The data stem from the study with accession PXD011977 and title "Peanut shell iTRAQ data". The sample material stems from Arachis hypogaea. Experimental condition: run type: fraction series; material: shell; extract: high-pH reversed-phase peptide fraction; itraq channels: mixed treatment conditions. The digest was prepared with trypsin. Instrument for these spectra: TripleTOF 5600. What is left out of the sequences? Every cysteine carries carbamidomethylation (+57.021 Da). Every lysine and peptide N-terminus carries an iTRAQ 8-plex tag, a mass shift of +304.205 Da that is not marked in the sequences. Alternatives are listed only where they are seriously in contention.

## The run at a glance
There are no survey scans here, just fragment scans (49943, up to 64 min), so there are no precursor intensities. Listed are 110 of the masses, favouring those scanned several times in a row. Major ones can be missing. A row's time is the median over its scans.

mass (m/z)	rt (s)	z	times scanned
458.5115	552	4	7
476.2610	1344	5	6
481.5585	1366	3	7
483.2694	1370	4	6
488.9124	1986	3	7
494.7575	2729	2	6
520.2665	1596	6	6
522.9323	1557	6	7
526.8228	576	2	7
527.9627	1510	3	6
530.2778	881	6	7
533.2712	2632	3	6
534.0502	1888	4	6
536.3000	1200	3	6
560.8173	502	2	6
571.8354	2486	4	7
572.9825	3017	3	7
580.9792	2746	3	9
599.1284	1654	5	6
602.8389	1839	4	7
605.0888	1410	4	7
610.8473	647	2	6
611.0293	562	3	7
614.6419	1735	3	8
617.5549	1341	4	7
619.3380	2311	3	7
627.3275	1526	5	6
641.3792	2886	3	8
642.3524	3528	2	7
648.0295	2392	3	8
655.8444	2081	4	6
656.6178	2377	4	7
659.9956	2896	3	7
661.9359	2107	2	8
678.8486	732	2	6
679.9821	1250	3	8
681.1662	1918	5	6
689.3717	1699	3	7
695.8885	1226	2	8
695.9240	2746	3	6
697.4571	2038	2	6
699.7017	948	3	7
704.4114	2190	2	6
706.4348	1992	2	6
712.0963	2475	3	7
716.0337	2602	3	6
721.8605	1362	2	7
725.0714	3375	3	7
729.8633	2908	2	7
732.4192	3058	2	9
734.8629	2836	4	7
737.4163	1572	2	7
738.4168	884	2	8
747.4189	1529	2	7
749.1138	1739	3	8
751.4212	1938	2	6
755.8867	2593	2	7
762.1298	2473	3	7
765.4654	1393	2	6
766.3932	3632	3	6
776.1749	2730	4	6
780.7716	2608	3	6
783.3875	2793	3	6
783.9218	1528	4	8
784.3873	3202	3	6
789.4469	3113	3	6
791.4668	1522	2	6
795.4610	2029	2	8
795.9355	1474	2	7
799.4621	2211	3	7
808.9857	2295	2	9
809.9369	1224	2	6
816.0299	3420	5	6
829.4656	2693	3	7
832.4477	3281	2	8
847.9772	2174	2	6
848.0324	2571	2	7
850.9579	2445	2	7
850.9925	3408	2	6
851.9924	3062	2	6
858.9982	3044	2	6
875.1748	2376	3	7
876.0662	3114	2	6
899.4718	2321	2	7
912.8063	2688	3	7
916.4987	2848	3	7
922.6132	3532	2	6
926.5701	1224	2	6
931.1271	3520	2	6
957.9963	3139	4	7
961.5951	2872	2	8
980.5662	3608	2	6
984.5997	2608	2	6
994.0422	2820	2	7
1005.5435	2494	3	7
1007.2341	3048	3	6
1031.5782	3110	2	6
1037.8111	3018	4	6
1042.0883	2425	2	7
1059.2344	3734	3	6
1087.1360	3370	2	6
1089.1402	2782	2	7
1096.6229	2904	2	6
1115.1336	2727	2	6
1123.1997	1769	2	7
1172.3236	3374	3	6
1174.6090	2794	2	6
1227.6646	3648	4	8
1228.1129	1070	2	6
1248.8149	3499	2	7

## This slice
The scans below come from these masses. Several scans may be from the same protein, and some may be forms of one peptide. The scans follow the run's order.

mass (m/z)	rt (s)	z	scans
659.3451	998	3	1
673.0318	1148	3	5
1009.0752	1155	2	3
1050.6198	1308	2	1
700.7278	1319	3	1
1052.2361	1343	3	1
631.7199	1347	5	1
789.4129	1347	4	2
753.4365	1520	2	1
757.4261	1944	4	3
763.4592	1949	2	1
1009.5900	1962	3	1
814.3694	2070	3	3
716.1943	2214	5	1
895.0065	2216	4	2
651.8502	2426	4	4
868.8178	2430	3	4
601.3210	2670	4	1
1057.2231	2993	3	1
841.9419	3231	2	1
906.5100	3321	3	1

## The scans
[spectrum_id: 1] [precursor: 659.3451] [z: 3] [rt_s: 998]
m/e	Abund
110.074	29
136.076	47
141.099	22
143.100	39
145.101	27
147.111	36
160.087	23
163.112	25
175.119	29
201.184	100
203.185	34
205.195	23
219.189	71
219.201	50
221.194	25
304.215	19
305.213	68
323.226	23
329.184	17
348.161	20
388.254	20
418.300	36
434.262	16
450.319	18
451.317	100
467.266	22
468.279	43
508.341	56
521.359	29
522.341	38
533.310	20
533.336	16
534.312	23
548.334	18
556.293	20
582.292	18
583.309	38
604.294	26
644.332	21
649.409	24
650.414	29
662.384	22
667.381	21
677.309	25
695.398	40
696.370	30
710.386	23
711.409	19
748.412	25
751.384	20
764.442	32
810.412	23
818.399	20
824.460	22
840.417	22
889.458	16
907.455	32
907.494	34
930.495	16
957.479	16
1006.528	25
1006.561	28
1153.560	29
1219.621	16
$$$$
First choice: LN[+0.9840]TDTGVM[+15.9949]LSDGK (probable)
From: Alcohol dehydrogenase 1 (Ahy_B08g094338, A0A444Y8L6)
Peak labels:
451.317 y(1)
508.341 y(2)
710.386 y(4)
418.300 b(1)
533.310 b(2)
907.455 b(6)
1006.528 b(7)
1153.560 b(8)
889.458 b(6)-H2O
305.213 tag ion

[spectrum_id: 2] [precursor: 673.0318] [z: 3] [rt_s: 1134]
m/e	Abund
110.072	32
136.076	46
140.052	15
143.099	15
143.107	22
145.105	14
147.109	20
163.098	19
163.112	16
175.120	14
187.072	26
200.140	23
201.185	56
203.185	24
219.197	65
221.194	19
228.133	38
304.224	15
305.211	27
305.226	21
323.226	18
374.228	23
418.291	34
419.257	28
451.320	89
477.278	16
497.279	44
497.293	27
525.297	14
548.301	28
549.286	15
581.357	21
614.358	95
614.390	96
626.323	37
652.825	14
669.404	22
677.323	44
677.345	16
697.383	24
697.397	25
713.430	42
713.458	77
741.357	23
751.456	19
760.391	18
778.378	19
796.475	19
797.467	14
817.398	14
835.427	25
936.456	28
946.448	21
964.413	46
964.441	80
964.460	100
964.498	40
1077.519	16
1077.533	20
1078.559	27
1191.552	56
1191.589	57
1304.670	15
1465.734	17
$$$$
First choice: NEETGEINIVYK (secure)
From: Sigma 54 modulation/S30EA ribosomal protein C-terminal domain-containing protein (Ahy_A10g048942, A0A445B6D1)
Peak labels:
451.320 y(1)
614.390 y(2)
713.458 y(3)
419.257 b(1)
548.301 b(2)
677.345 b(3)
778.378 b(4)
835.427 b(5)
964.460 b(6)
1077.533 b(7)
1191.589 b(8)
1304.670 b(9)
760.391 b(4)-H2O
817.398 b(5)-H2O
946.448 b(6)-H2O
136.076 imm(Y)

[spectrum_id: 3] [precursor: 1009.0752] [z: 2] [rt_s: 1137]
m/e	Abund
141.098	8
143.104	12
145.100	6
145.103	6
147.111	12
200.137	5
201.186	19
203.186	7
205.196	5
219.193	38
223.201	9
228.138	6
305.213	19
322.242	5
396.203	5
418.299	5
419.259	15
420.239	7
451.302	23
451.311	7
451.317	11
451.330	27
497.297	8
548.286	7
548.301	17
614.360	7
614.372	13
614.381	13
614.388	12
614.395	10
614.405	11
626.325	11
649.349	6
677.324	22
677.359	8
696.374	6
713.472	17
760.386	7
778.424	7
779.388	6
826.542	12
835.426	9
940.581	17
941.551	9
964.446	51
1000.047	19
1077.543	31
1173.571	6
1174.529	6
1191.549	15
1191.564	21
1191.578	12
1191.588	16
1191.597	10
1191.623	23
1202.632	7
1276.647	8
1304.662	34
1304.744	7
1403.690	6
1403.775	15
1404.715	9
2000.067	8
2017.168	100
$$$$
The same neutral mass as scan 2, at another charge and at about the same time. The peaks in common include scan 2's b(2), b(5), b(6), b(7), b(8), b(9), y(1) and y(2).
First choice: NEETGEINIVYK (secure)
From: Sigma 54 modulation/S30EA ribosomal protein C-terminal domain-containing protein (Ahy_A10g048942, A0A445B6D1)
Peak labels:
451.317 y(1)
614.381 y(2)
826.542 y(4)
940.581 y(5)
419.259 b(1)
548.301 b(2)
835.426 b(5)
964.446 b(6)
1077.543 b(7)
1191.578 b(8)
1304.662 b(9)
760.386 b(4)-H2O
1173.571 b(8)-H2O
649.349 a(3)
1000.047 p-H2O 2+
305.213 tag ion

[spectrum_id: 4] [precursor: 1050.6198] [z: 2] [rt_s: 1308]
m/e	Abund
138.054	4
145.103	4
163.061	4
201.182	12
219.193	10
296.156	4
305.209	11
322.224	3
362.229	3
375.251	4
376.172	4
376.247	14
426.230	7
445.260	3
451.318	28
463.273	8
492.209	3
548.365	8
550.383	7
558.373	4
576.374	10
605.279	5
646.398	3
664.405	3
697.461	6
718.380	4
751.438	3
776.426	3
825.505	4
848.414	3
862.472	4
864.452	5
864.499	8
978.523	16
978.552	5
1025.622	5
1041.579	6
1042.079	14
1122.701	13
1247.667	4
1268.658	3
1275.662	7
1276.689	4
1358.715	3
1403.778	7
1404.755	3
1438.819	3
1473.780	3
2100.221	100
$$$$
First choice: ASLSSNNPSLQFVK (secure)
From: NAD(P)-binding domain-containing protein (Ahy_A03g010422, A0A445DML9)
Peak labels:
451.318 y(1)
550.383 y(2)
697.461 y(3)
825.505 y(4)
1025.622 y(6)
1122.701 y(7)
376.247 b(1)
463.273 b(2)
576.374 b(3)
864.452 b(6)
978.523 b(7)
1275.662 b(10)
445.260 b(2)-H2O
548.365 a(3)
1041.579 p-H2O 2+
1042.079 p-NH3 2+
426.230 int PSLQ
305.209 tag ion

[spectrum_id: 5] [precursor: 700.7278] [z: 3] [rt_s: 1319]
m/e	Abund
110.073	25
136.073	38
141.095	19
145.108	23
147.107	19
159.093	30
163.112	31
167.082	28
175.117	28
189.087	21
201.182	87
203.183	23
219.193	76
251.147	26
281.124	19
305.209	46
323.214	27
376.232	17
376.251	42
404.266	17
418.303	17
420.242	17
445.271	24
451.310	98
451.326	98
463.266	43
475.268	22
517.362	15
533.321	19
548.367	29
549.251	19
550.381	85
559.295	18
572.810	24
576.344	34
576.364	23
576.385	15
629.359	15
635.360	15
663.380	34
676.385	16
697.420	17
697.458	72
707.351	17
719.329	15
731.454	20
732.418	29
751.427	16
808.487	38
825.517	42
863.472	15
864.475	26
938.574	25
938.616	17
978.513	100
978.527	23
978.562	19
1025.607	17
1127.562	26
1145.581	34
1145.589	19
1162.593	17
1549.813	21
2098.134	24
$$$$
Same neutral mass as scan 4, at another charge and at about the same time. Recurring here: that scan's b(1), b(3), b(7), y(1), y(2), y(3) and y(4).
First choice: ASLSSNNPSLQFVK (secure)
From: NAD(P)-binding domain-containing protein (Ahy_A03g010422, A0A445DML9)
Peak labels:
451.310 y(1)
550.381 y(2)
697.458 y(3)
825.517 y(4)
938.616 y(5)
376.251 b(1)
576.364 b(3)
864.475 b(6)
978.513 b(7)
1162.593 b(9)
808.487 y(4)-NH3
445.271 b(2)-H2O
732.418 b(5)-H2O
1145.581 b(9)-NH3
548.367 a(3)

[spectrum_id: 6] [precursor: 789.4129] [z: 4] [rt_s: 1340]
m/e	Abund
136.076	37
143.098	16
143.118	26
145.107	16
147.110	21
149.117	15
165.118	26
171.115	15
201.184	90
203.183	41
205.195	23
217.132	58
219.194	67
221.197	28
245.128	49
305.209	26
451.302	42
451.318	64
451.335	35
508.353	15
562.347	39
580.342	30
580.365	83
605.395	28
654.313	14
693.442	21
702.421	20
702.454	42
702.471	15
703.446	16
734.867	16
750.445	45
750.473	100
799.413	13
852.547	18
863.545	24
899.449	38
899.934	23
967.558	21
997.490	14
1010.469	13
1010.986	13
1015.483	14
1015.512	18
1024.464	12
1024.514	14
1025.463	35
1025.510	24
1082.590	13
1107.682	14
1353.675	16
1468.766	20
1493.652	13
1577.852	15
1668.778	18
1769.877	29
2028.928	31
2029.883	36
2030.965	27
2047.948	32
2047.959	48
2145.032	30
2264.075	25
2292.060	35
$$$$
First choice: KDDDRDDEAEYSPFLGIEK (secure)
From: Coatomer subunit gamma (Ahy_A03g016545, A0A445E3K4)
Peak labels:
451.318 y(1)
580.365 y(2)
693.442 y(3)
750.473 y(4)
863.545 y(5)
1107.682 y(7)
852.547 b(2)
967.558 b(3)
1082.590 b(4)
1468.766 b(7)
734.867 b(7) 2+
799.413 b(8) 2+
899.449 b(10) 2+
654.313 b(11) 3+
2047.959 b(12)
2145.032 b(13)
2292.060 b(14)
562.347 y(2)-H2O
2030.965 b(12)-NH3
1015.483 b(12)-H2O 2+
136.076 imm(Y)

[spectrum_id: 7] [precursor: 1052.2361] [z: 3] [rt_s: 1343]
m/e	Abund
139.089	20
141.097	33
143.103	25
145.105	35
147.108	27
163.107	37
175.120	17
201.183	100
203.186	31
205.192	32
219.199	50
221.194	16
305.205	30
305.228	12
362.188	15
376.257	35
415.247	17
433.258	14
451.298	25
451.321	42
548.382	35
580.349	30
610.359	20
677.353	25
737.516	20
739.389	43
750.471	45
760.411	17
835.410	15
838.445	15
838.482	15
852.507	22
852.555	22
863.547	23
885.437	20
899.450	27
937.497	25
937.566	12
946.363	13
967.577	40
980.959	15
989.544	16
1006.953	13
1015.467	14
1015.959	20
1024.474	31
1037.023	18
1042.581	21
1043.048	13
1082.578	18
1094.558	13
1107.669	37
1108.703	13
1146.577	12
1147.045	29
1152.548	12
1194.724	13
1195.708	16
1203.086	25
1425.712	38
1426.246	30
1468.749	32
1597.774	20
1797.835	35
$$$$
The same neutral mass as scan 6, at another charge and at about the same time. Shared peaks include scan 6's b(3), b(4), b(7), b(10) 2+, y(1), y(4), y(5) and y(7).
First choice: KDDDRDDEAEYSPFLGIEK (secure)
From: Coatomer subunit gamma (Ahy_A03g016545, A0A445E3K4)
Peak labels:
451.321 y(1)
750.471 y(4)
863.547 y(5)
1107.669 y(7)
1194.724 y(8)
1037.023 y(15) 2+
1094.558 y(16) 2+
737.516 b(1)
852.555 b(2)
967.577 b(3)
1082.578 b(4)
677.353 b(6) 2+
1468.749 b(7)
1597.774 b(8)
899.450 b(10) 2+
980.959 b(11) 2+
1024.474 b(12) 2+
1203.086 b(15) 2+
1015.467 b(12)-H2O 2+
1015.959 b(12)-NH3 2+

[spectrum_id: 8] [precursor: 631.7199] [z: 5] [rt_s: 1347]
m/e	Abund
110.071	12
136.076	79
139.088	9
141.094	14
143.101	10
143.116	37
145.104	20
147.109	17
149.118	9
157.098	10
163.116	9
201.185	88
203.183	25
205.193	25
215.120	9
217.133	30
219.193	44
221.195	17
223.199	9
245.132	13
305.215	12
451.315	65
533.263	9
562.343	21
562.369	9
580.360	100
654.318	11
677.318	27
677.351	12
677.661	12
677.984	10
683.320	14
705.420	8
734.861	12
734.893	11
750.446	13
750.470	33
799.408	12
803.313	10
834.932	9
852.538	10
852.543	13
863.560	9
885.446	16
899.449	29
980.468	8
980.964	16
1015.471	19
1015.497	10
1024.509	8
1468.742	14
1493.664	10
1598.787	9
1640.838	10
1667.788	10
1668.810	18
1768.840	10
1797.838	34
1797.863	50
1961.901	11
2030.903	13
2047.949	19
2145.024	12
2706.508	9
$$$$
The same neutral mass as scan 6, at another charge and at about the same time. The peaks in common include scan 6's b(10) 2+, b(11) 3+, b(12), b(13), y(1), y(2), y(4) and y(5).
First choice: KDDDRDDEAEYSPFLGIEK (secure)
From: Coatomer subunit gamma (Ahy_A03g016545, A0A445E3K4)
Peak labels:
451.315 y(1)
580.360 y(2)
750.470 y(4)
863.560 y(5)
852.538 b(2)
677.351 b(6) 2+
1468.742 b(7)
799.408 b(8) 2+
533.263 b(8) 3+
1668.810 b(9)
834.932 b(9) 2+
1797.863 b(10)
899.449 b(10) 2+
980.964 b(11) 2+
654.318 b(11) 3+
2047.949 b(12)
683.320 b(12) 3+
2145.024 b(13)
562.343 y(2)-H2O
734.893 y(10)-H2O 2+
2030.903 b(12)-NH3
1015.471 b(12)-H2O 2+
1640.838 a(9)
136.076 imm(Y)

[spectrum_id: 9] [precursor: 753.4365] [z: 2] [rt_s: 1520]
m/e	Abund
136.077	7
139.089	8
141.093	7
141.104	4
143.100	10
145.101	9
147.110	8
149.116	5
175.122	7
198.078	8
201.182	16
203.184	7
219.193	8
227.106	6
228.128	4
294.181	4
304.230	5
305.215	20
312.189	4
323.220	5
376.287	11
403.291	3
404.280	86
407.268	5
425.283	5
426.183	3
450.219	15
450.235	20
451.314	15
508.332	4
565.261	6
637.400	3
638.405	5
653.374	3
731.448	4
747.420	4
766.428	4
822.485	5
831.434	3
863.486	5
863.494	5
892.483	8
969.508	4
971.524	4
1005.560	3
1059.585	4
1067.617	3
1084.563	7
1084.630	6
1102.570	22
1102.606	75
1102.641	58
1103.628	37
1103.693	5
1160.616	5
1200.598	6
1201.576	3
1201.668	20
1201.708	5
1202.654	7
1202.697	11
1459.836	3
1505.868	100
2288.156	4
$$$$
First choice: VPITIIDTSSR (secure)
From: Mitochondrial Rho GTPase (DS421_19g652850, A0A6B9V6X6)
Peak labels:
175.122 y(1)
450.235 y(4)
565.261 y(5)
892.483 y(8)
1005.560 y(9)
1102.606 y(10)
404.280 b(1)
376.287 a(1)
305.215 tag ion

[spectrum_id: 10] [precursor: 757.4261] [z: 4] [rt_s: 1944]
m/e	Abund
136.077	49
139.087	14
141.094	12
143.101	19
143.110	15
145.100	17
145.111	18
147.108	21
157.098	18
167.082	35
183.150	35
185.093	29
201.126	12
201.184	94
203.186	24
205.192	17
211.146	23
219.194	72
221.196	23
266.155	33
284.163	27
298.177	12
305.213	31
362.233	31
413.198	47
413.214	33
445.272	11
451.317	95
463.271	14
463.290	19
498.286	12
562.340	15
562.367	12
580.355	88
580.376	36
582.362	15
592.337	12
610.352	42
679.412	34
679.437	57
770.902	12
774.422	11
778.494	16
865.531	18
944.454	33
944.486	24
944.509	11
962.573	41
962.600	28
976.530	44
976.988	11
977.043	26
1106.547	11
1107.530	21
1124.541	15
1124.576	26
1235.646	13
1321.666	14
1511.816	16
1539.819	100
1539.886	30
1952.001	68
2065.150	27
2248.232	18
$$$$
First choice: GTFYGNYKPLSDIPSVVEK (secure)
From: Alcohol dehydrogenase 1 (Ahy_B08g094338, A0A444Y8L6)
Peak labels:
451.317 y(1)
580.355 y(2)
679.437 y(3)
778.494 y(4)
865.531 y(5)
962.573 y(6)
362.233 b(1)
463.290 b(2)
610.352 b(3)
944.486 b(6)
1107.530 b(7)
1539.819 b(8)
1952.001 b(12)
976.530 b(12) 2+
2065.150 b(13)
562.340 y(2)-H2O
445.272 b(2)-H2O
592.337 b(3)-H2O
582.362 a(3)
157.098 int PS-CO
167.082 int PS-H2O
185.093 int PS
298.177 int PLS
136.077 imm(Y)
305.213 tag ion

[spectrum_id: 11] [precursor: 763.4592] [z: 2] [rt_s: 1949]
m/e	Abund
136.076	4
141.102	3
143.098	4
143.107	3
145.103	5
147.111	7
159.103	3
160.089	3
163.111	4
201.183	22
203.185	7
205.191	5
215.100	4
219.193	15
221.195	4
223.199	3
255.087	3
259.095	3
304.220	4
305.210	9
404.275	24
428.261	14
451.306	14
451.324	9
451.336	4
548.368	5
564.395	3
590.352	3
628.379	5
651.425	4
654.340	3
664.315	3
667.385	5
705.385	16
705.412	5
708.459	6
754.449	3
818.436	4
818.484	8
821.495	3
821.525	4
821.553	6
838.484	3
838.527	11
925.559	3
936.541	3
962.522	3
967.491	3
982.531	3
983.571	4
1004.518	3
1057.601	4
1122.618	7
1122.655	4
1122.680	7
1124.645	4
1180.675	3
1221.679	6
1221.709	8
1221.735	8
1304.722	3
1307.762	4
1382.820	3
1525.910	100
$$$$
First choice: VWDIGSLK (secure)
From: Coatomer subunit alpha (Ahy_B03g068055, A0A445A8G9)
Peak labels:
451.324 y(1)
564.395 y(2)
651.425 y(3)
708.459 y(4)
821.553 y(5)
1122.655 y(7)
404.275 b(1)
590.352 b(2)
705.385 b(3)
818.484 b(4)
962.522 b(6)
1057.601 b(7)-H2O
754.449 p-H2O 2+
1525.910 p
305.210 tag ion

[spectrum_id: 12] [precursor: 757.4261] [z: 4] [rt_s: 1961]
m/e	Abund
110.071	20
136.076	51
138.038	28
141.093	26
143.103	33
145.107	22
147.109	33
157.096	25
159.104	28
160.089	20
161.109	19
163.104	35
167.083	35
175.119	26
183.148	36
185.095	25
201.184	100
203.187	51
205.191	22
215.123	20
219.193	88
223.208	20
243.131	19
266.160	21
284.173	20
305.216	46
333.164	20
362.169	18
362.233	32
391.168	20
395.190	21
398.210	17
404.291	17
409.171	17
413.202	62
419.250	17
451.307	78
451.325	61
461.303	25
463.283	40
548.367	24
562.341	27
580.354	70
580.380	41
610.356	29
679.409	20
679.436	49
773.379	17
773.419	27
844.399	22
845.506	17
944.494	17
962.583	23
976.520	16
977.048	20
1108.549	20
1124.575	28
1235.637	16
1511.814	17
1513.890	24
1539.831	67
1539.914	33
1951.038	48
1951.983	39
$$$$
Same precursor as scan 10 and at about the same time. The peaks in common include that scan's b(3), b(6), b(8), b(12) 2+, y(1), y(2), y(3) and y(6).
First choice: GTFYGNYKPLSDIPSVVEK (secure)
From: Alcohol dehydrogenase 1 (Ahy_B08g094338, A0A444Y8L6)
Peak labels:
451.325 y(1)
580.354 y(2)
679.436 y(3)
962.583 y(6)
362.233 b(1)
463.283 b(2)
610.356 b(3)
773.419 b(4)
944.494 b(6)
1539.831 b(8)
976.520 b(12) 2+
562.341 y(2)-H2O
413.202 int PLSD
136.076 imm(Y)
305.216 tag ion

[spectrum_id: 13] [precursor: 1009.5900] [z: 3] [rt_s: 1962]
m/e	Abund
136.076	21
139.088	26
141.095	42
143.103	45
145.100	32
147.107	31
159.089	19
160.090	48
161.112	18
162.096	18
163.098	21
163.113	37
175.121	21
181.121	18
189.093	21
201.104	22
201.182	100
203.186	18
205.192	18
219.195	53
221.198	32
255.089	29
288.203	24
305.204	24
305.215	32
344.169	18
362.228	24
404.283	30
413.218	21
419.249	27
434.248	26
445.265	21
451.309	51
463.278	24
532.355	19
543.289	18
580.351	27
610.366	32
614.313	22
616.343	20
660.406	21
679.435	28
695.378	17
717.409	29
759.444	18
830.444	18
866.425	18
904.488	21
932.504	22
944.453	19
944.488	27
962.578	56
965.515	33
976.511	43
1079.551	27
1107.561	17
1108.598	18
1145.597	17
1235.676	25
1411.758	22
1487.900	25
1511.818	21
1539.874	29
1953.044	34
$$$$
Same neutral mass as scan 10, in a different charge state and at about the same time. Shared peaks include that scan's b(1), b(6), b(12) 2+, y(2), y(3) and y(6).
First choice: GTFYGNYKPLSDIPSVVEK (secure)
From: Alcohol dehydrogenase 1 (Ahy_B08g094338, A0A444Y8L6)
Peak labels:
580.351 y(2)
679.435 y(3)
962.578 y(6)
362.228 b(1)
463.278 b(2)
830.444 b(5)
944.488 b(6)
1107.561 b(7)
976.511 b(12) 2+
445.265 b(2)-H2O
136.076 imm(Y)

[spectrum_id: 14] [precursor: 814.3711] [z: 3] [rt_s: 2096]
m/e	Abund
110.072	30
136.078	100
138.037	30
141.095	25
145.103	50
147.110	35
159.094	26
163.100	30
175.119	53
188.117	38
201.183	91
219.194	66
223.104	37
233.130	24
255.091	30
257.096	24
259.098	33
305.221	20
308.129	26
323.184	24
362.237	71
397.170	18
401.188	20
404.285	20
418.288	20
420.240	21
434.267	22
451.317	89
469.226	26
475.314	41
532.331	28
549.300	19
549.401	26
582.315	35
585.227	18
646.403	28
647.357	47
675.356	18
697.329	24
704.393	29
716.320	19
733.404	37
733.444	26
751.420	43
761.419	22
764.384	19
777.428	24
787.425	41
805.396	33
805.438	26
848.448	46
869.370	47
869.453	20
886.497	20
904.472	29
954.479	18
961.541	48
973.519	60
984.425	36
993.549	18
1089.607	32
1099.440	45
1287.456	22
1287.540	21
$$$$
First choice: GIGDGTVSYGMDDGDDIYMR (secure)
From: UBC core domain-containing protein (Ahy_A02g005656, A0A445E7J6)
Peak labels:
175.119 y(1)
469.226 y(3)
582.315 y(4)
697.329 y(5)
869.370 y(7)
984.425 y(8)
1099.440 y(9)
362.237 b(1)
475.314 b(2)
532.331 b(3)
647.357 b(4)
704.393 b(5)
805.438 b(6)
787.425 b(6)-H2O
886.497 b(7)-H2O
973.519 b(8)-H2O
136.078 imm(Y)

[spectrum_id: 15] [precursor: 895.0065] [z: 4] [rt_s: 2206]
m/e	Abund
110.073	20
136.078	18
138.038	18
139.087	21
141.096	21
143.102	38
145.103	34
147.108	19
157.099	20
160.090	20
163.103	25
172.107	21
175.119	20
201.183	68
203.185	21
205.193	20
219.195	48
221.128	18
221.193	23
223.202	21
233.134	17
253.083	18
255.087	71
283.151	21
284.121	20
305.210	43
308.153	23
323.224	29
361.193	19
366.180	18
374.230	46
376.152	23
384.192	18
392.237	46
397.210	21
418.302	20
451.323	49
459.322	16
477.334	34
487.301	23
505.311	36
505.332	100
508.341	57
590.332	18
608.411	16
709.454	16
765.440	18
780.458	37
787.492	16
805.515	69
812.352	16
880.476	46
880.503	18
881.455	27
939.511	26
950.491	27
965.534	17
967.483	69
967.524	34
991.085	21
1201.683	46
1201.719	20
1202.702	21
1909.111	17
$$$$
First choice: SLPYDSPGQTFVAFEKPEGLPTVGK (probable)
From: Coatomer subunit gamma (Ahy_A03g016545, A0A445E3K4)
Peak labels:
451.323 y(1)
508.341 y(2)
805.515 y(5)
1201.719 y(9)
991.085 y(13) 2+
505.332 b(2)
765.440 b(4)
880.476 b(5)
967.524 b(6)
787.492 y(5)-H2O
477.334 a(2)
939.511 a(6)
376.152 int PYD
384.192 int PGQT
397.210 int PEGL
780.458 int AFEK
136.078 imm(Y)

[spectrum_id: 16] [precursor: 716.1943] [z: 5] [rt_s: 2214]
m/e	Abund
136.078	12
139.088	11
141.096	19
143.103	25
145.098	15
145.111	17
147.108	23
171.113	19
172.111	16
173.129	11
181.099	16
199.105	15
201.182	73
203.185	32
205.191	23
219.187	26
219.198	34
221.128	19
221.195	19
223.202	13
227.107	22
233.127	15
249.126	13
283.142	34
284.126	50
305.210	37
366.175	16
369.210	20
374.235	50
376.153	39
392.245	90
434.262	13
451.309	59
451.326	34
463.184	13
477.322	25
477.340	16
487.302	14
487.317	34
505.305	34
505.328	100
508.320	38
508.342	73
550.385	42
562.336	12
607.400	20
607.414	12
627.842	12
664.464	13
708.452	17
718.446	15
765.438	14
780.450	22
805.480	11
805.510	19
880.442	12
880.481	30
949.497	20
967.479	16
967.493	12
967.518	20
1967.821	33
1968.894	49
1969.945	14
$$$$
The same neutral mass as scan 15, in a different charge state and at about the same time. Shared peaks include scan 15's b(2), b(4), b(5), y(1), y(2) and y(5).
First choice: SLPYDSPGQTFVAFEKPEGLPTVGK (probable)
From: Coatomer subunit gamma (Ahy_A03g016545, A0A445E3K4)
Peak labels:
451.326 y(1)
508.342 y(2)
607.414 y(3)
708.452 y(4)
805.510 y(5)
392.245 b(1)
505.328 b(2)
765.438 b(4)
880.481 b(5)
967.493 b(6)
487.317 b(2)-H2O
949.497 b(6)-H2O
477.340 a(2)
283.142 int PGQ
284.126 int PEG
376.153 int PYD
463.184 int PYDS
136.078 imm(Y)

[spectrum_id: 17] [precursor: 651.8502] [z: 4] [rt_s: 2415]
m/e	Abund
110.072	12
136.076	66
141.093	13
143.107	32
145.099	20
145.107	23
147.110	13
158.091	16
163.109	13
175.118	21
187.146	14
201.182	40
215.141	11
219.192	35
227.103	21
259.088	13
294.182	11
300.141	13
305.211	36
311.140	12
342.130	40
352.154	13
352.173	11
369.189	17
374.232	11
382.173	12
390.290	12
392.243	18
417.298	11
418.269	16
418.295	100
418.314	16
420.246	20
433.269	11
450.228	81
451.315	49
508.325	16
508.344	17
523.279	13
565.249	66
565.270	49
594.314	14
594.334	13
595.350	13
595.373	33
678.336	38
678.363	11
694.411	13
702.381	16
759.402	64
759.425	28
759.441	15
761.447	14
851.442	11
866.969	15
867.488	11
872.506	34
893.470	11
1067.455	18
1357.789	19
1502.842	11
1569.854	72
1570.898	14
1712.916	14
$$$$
Against scan 9, this peptide measures about 1098.51 Da heavier. Recurring here: scan 9's y(1), y(4) and y(5).
First choice: LPEDLYPDRVPITIIDTSSR (secure)
From: Mitochondrial Rho GTPase (DS421_19g652850, A0A6B9V6X6)
Peak labels:
175.118 y(1)
450.228 y(4)
565.249 y(5)
678.336 y(6)
1357.789 y(12)
1569.854 y(14)
866.969 y(15) 2+
418.295 b(1)
759.425 b(4)
872.506 b(5)
702.381 b(9) 2+
1502.842 b(10)
158.091 y(1)-NH3
342.130 int PED
369.189 int PDR
136.076 imm(Y)
305.211 tag ion

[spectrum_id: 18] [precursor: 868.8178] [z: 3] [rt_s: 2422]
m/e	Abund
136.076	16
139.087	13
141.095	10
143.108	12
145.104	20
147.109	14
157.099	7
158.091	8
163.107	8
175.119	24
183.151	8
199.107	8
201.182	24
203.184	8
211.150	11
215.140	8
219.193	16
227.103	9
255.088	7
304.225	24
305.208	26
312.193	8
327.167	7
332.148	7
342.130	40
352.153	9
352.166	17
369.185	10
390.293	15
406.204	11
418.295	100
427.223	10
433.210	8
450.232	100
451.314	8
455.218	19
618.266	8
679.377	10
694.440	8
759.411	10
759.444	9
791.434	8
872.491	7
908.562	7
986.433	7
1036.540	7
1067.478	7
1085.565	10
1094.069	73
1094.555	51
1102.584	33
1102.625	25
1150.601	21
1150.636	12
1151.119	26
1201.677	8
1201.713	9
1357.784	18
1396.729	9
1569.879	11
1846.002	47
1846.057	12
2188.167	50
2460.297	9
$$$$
The same neutral mass as scan 17, at another charge and at about the same time. Recurring here: scan 17's b(1), b(4), b(5), y(1), y(4), y(12) and y(14).
First choice: LPEDLYPDRVPITIIDTSSR (secure)
From: Mitochondrial Rho GTPase (DS421_19g652850, A0A6B9V6X6)
Peak labels:
175.119 y(1)
450.232 y(4)
791.434 y(7)
1102.625 y(10)
1201.677 y(11)
1357.784 y(12)
1569.879 y(14)
1846.002 y(16)
1094.069 y(19) 2+
418.295 b(1)
759.411 b(4)
872.491 b(5)
158.091 y(1)-NH3
433.210 y(4)-NH3
1085.565 y(10)-NH3
1036.540 y(18)-H2O 2+
199.107 int PE-CO
215.140 int IT
227.103 int PE
312.193 int PIT
342.130 int PED
369.185 int PDR
455.218 int PEDL
136.076 imm(Y)

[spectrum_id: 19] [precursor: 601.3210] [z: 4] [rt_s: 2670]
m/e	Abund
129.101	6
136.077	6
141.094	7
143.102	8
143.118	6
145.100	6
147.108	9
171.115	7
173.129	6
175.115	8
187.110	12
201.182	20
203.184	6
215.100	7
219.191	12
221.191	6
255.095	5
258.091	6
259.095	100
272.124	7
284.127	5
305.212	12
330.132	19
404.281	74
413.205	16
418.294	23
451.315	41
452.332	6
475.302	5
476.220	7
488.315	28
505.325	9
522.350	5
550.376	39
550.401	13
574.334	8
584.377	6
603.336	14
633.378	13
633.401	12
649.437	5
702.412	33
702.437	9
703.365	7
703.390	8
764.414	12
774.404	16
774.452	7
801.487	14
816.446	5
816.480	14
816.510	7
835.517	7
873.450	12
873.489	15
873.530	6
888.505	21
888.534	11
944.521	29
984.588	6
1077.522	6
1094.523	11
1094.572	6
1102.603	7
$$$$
First choice: LSQMNTDLFGGVDAVVK (probable)
From: Coatomer subunit alpha (Ahy_B03g068055, A0A445A8G9)
Peak labels:
451.315 y(1)
550.376 y(2)
835.517 y(5)
418.294 b(1)
505.325 b(2)
633.378 b(3)
764.414 b(4)
1094.523 b(7)
703.390 y(11)-H2O 2+
1077.522 b(7)-NH3
305.212 tag ion
Probable second peptide in the scan: VPTVDVSVVDLTVR [z=3] - y(4) 488.315, y(6) 702.412, y(8) 888.505, y(10) 1102.603

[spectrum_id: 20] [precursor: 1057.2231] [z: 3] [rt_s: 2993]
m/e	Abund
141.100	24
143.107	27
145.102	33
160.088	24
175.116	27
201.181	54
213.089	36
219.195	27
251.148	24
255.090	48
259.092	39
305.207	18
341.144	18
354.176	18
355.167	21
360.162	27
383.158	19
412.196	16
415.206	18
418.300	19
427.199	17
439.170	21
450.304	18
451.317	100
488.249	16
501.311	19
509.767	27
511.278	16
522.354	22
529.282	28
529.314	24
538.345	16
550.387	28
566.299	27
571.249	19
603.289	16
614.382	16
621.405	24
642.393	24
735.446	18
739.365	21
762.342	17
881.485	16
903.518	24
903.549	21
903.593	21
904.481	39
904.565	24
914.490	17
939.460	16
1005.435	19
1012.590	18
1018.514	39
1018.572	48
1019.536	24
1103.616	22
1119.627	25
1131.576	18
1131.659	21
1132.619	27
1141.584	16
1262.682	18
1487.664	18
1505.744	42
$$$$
First choice: SHLFDNIMNEPDFWTDPANAVK (probable)
From: protein-serine/threonine phosphatase (Ahy_A03g014612, A0A445DY89)
Peak labels:
451.317 y(1)
550.387 y(2)
903.549 y(6)
1018.572 y(7)
1119.627 y(8)
642.393 b(3)
904.481 b(5)
1018.514 b(6)
509.767 b(6) 2+
566.299 b(7) 2+
1505.744 b(10)
501.311 a(2)
614.382 a(3)
341.144 int NEP
354.176 int PANA

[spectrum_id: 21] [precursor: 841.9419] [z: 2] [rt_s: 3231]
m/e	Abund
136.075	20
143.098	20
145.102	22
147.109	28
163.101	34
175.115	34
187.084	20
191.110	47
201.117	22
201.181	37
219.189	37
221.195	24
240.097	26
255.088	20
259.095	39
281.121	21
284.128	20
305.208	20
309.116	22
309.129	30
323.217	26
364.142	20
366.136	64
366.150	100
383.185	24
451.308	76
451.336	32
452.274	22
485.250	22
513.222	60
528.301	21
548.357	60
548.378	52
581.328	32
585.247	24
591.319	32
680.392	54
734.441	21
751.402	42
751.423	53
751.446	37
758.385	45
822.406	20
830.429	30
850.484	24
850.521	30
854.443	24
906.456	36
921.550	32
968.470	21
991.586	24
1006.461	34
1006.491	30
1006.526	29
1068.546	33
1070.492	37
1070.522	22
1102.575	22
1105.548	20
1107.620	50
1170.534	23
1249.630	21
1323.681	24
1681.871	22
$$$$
First choice: no peptide assigned

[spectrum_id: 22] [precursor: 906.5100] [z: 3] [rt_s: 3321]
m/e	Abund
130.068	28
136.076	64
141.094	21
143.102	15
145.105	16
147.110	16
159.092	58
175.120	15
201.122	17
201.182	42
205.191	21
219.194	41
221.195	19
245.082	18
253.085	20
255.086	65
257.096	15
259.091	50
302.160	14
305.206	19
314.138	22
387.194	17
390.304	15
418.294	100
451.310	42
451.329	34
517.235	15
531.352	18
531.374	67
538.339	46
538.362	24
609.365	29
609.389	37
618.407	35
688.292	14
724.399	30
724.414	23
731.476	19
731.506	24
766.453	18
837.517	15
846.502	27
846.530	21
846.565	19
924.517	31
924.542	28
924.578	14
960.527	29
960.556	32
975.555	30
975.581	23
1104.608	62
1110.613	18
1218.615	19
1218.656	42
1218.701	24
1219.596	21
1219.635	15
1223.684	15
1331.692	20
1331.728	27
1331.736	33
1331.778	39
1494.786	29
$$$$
First choice: LISIDEENLYLWSLDASK (secure)
From: EIPR1-like beta-propeller domain-containing protein (Ahy_A01g002730, A0A445ERI0)
Peak labels:
451.310 y(1)
538.339 y(2)
609.389 y(3)
724.414 y(4)
924.542 y(6)
1110.613 y(7)
1223.684 y(8)
418.294 b(1)
531.374 b(2)
618.407 b(3)
731.506 b(4)
846.530 b(5)
975.555 b(6)
1104.608 b(7)
1218.656 b(8)
1331.736 b(9)
1494.786 b(10)
390.304 a(1)
201.122 int IS
259.091 int EE
136.076 imm(Y)
159.092 imm(W)

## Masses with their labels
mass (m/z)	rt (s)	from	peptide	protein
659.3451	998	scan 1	LN[+0.9840]TDTGVM[+15.9949]LSDGK	Alcohol dehydrogenase 1 (A0A444Y8L6)
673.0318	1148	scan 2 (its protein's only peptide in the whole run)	NEETGEINIVYK	Sigma 54 modulation/S30EA ribosomal protein C-terminal domain-containing protein (A0A445B6D1) (rests on one peptide)
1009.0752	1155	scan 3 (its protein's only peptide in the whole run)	NEETGEINIVYK	Sigma 54 modulation/S30EA ribosomal protein C-terminal domain-containing protein (A0A445B6D1) (rests on one peptide)
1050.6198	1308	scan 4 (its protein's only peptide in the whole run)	ASLSSNNPSLQFVK	NAD(P)-binding domain-containing protein (A0A445DML9) (rests on one peptide)
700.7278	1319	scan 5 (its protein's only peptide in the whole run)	ASLSSNNPSLQFVK	NAD(P)-binding domain-containing protein (A0A445DML9) (rests on one peptide)
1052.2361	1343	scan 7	KDDDRDDEAEYSPFLGIEK	Coatomer subunit gamma (A0A445E3K4)
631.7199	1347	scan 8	KDDDRDDEAEYSPFLGIEK	Coatomer subunit gamma (A0A445E3K4)
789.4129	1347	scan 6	KDDDRDDEAEYSPFLGIEK	Coatomer subunit gamma (A0A445E3K4)
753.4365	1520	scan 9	VPITIIDTSSR	Mitochondrial Rho GTPase (A0A6B9V6X6)
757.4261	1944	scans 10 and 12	GTFYGNYKPLSDIPSVVEK	Alcohol dehydrogenase 1 (A0A444Y8L6)
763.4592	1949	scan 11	VWDIGSLK	Coatomer subunit alpha (A0A445A8G9)
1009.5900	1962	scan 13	GTFYGNYKPLSDIPSVVEK	Alcohol dehydrogenase 1 (A0A444Y8L6)
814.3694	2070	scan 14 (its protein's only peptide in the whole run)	GIGDGTVSYGMDDGDDIYMR	UBC core domain-containing protein (A0A445E7J6) (rests on one peptide)
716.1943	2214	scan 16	SLPYDSPGQTFVAFEKPEGLPTVGK	Coatomer subunit gamma (A0A445E3K4)
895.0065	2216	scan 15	SLPYDSPGQTFVAFEKPEGLPTVGK	Coatomer subunit gamma (A0A445E3K4)
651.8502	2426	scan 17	LPEDLYPDRVPITIIDTSSR	Mitochondrial Rho GTPase (A0A6B9V6X6)
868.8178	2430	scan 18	LPEDLYPDRVPITIIDTSSR	Mitochondrial Rho GTPase (A0A6B9V6X6)
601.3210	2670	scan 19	LSQMNTDLFGGVDAVVK	Coatomer subunit alpha (A0A445A8G9)
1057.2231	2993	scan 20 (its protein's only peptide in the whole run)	SHLFDNIMNEPDFWTDPANAVK	protein-serine/threonine phosphatase (A0A445DY89) (rests on one peptide)
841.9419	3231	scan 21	no label	-
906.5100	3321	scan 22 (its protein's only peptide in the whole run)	LISIDEENLYLWSLDASK	EIPR1-like beta-propeller domain-containing protein (A0A445ERI0) (rests on one peptide)

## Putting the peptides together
- Scans 1, 10, 12 and 13: 2 peptides of Alcohol dehydrogenase 1 (Ahy_B08g094338, A0A444Y8L6). These scans cover residues 121-133 and 322-340 of its 382 residues.
- Scans 6, 7, 8, 15 and 16: 2 peptides of Coatomer subunit gamma (Ahy_A03g016545, A0A445E3K4). These scans cover residues 8-26 and 708-732 of its 1768 residues.
- Scans 9, 17 and 18: 2 peptides of Mitochondrial Rho GTPase (DS421_19g652850, A0A6B9V6X6). These scans cover residues 54-73 of its 671 residues.
- Scans 11 and 19: 2 peptides of Coatomer subunit alpha (Ahy_B03g068055, A0A445A8G9). These scans cover residues 161-168 and 181-197 of its 1218 residues.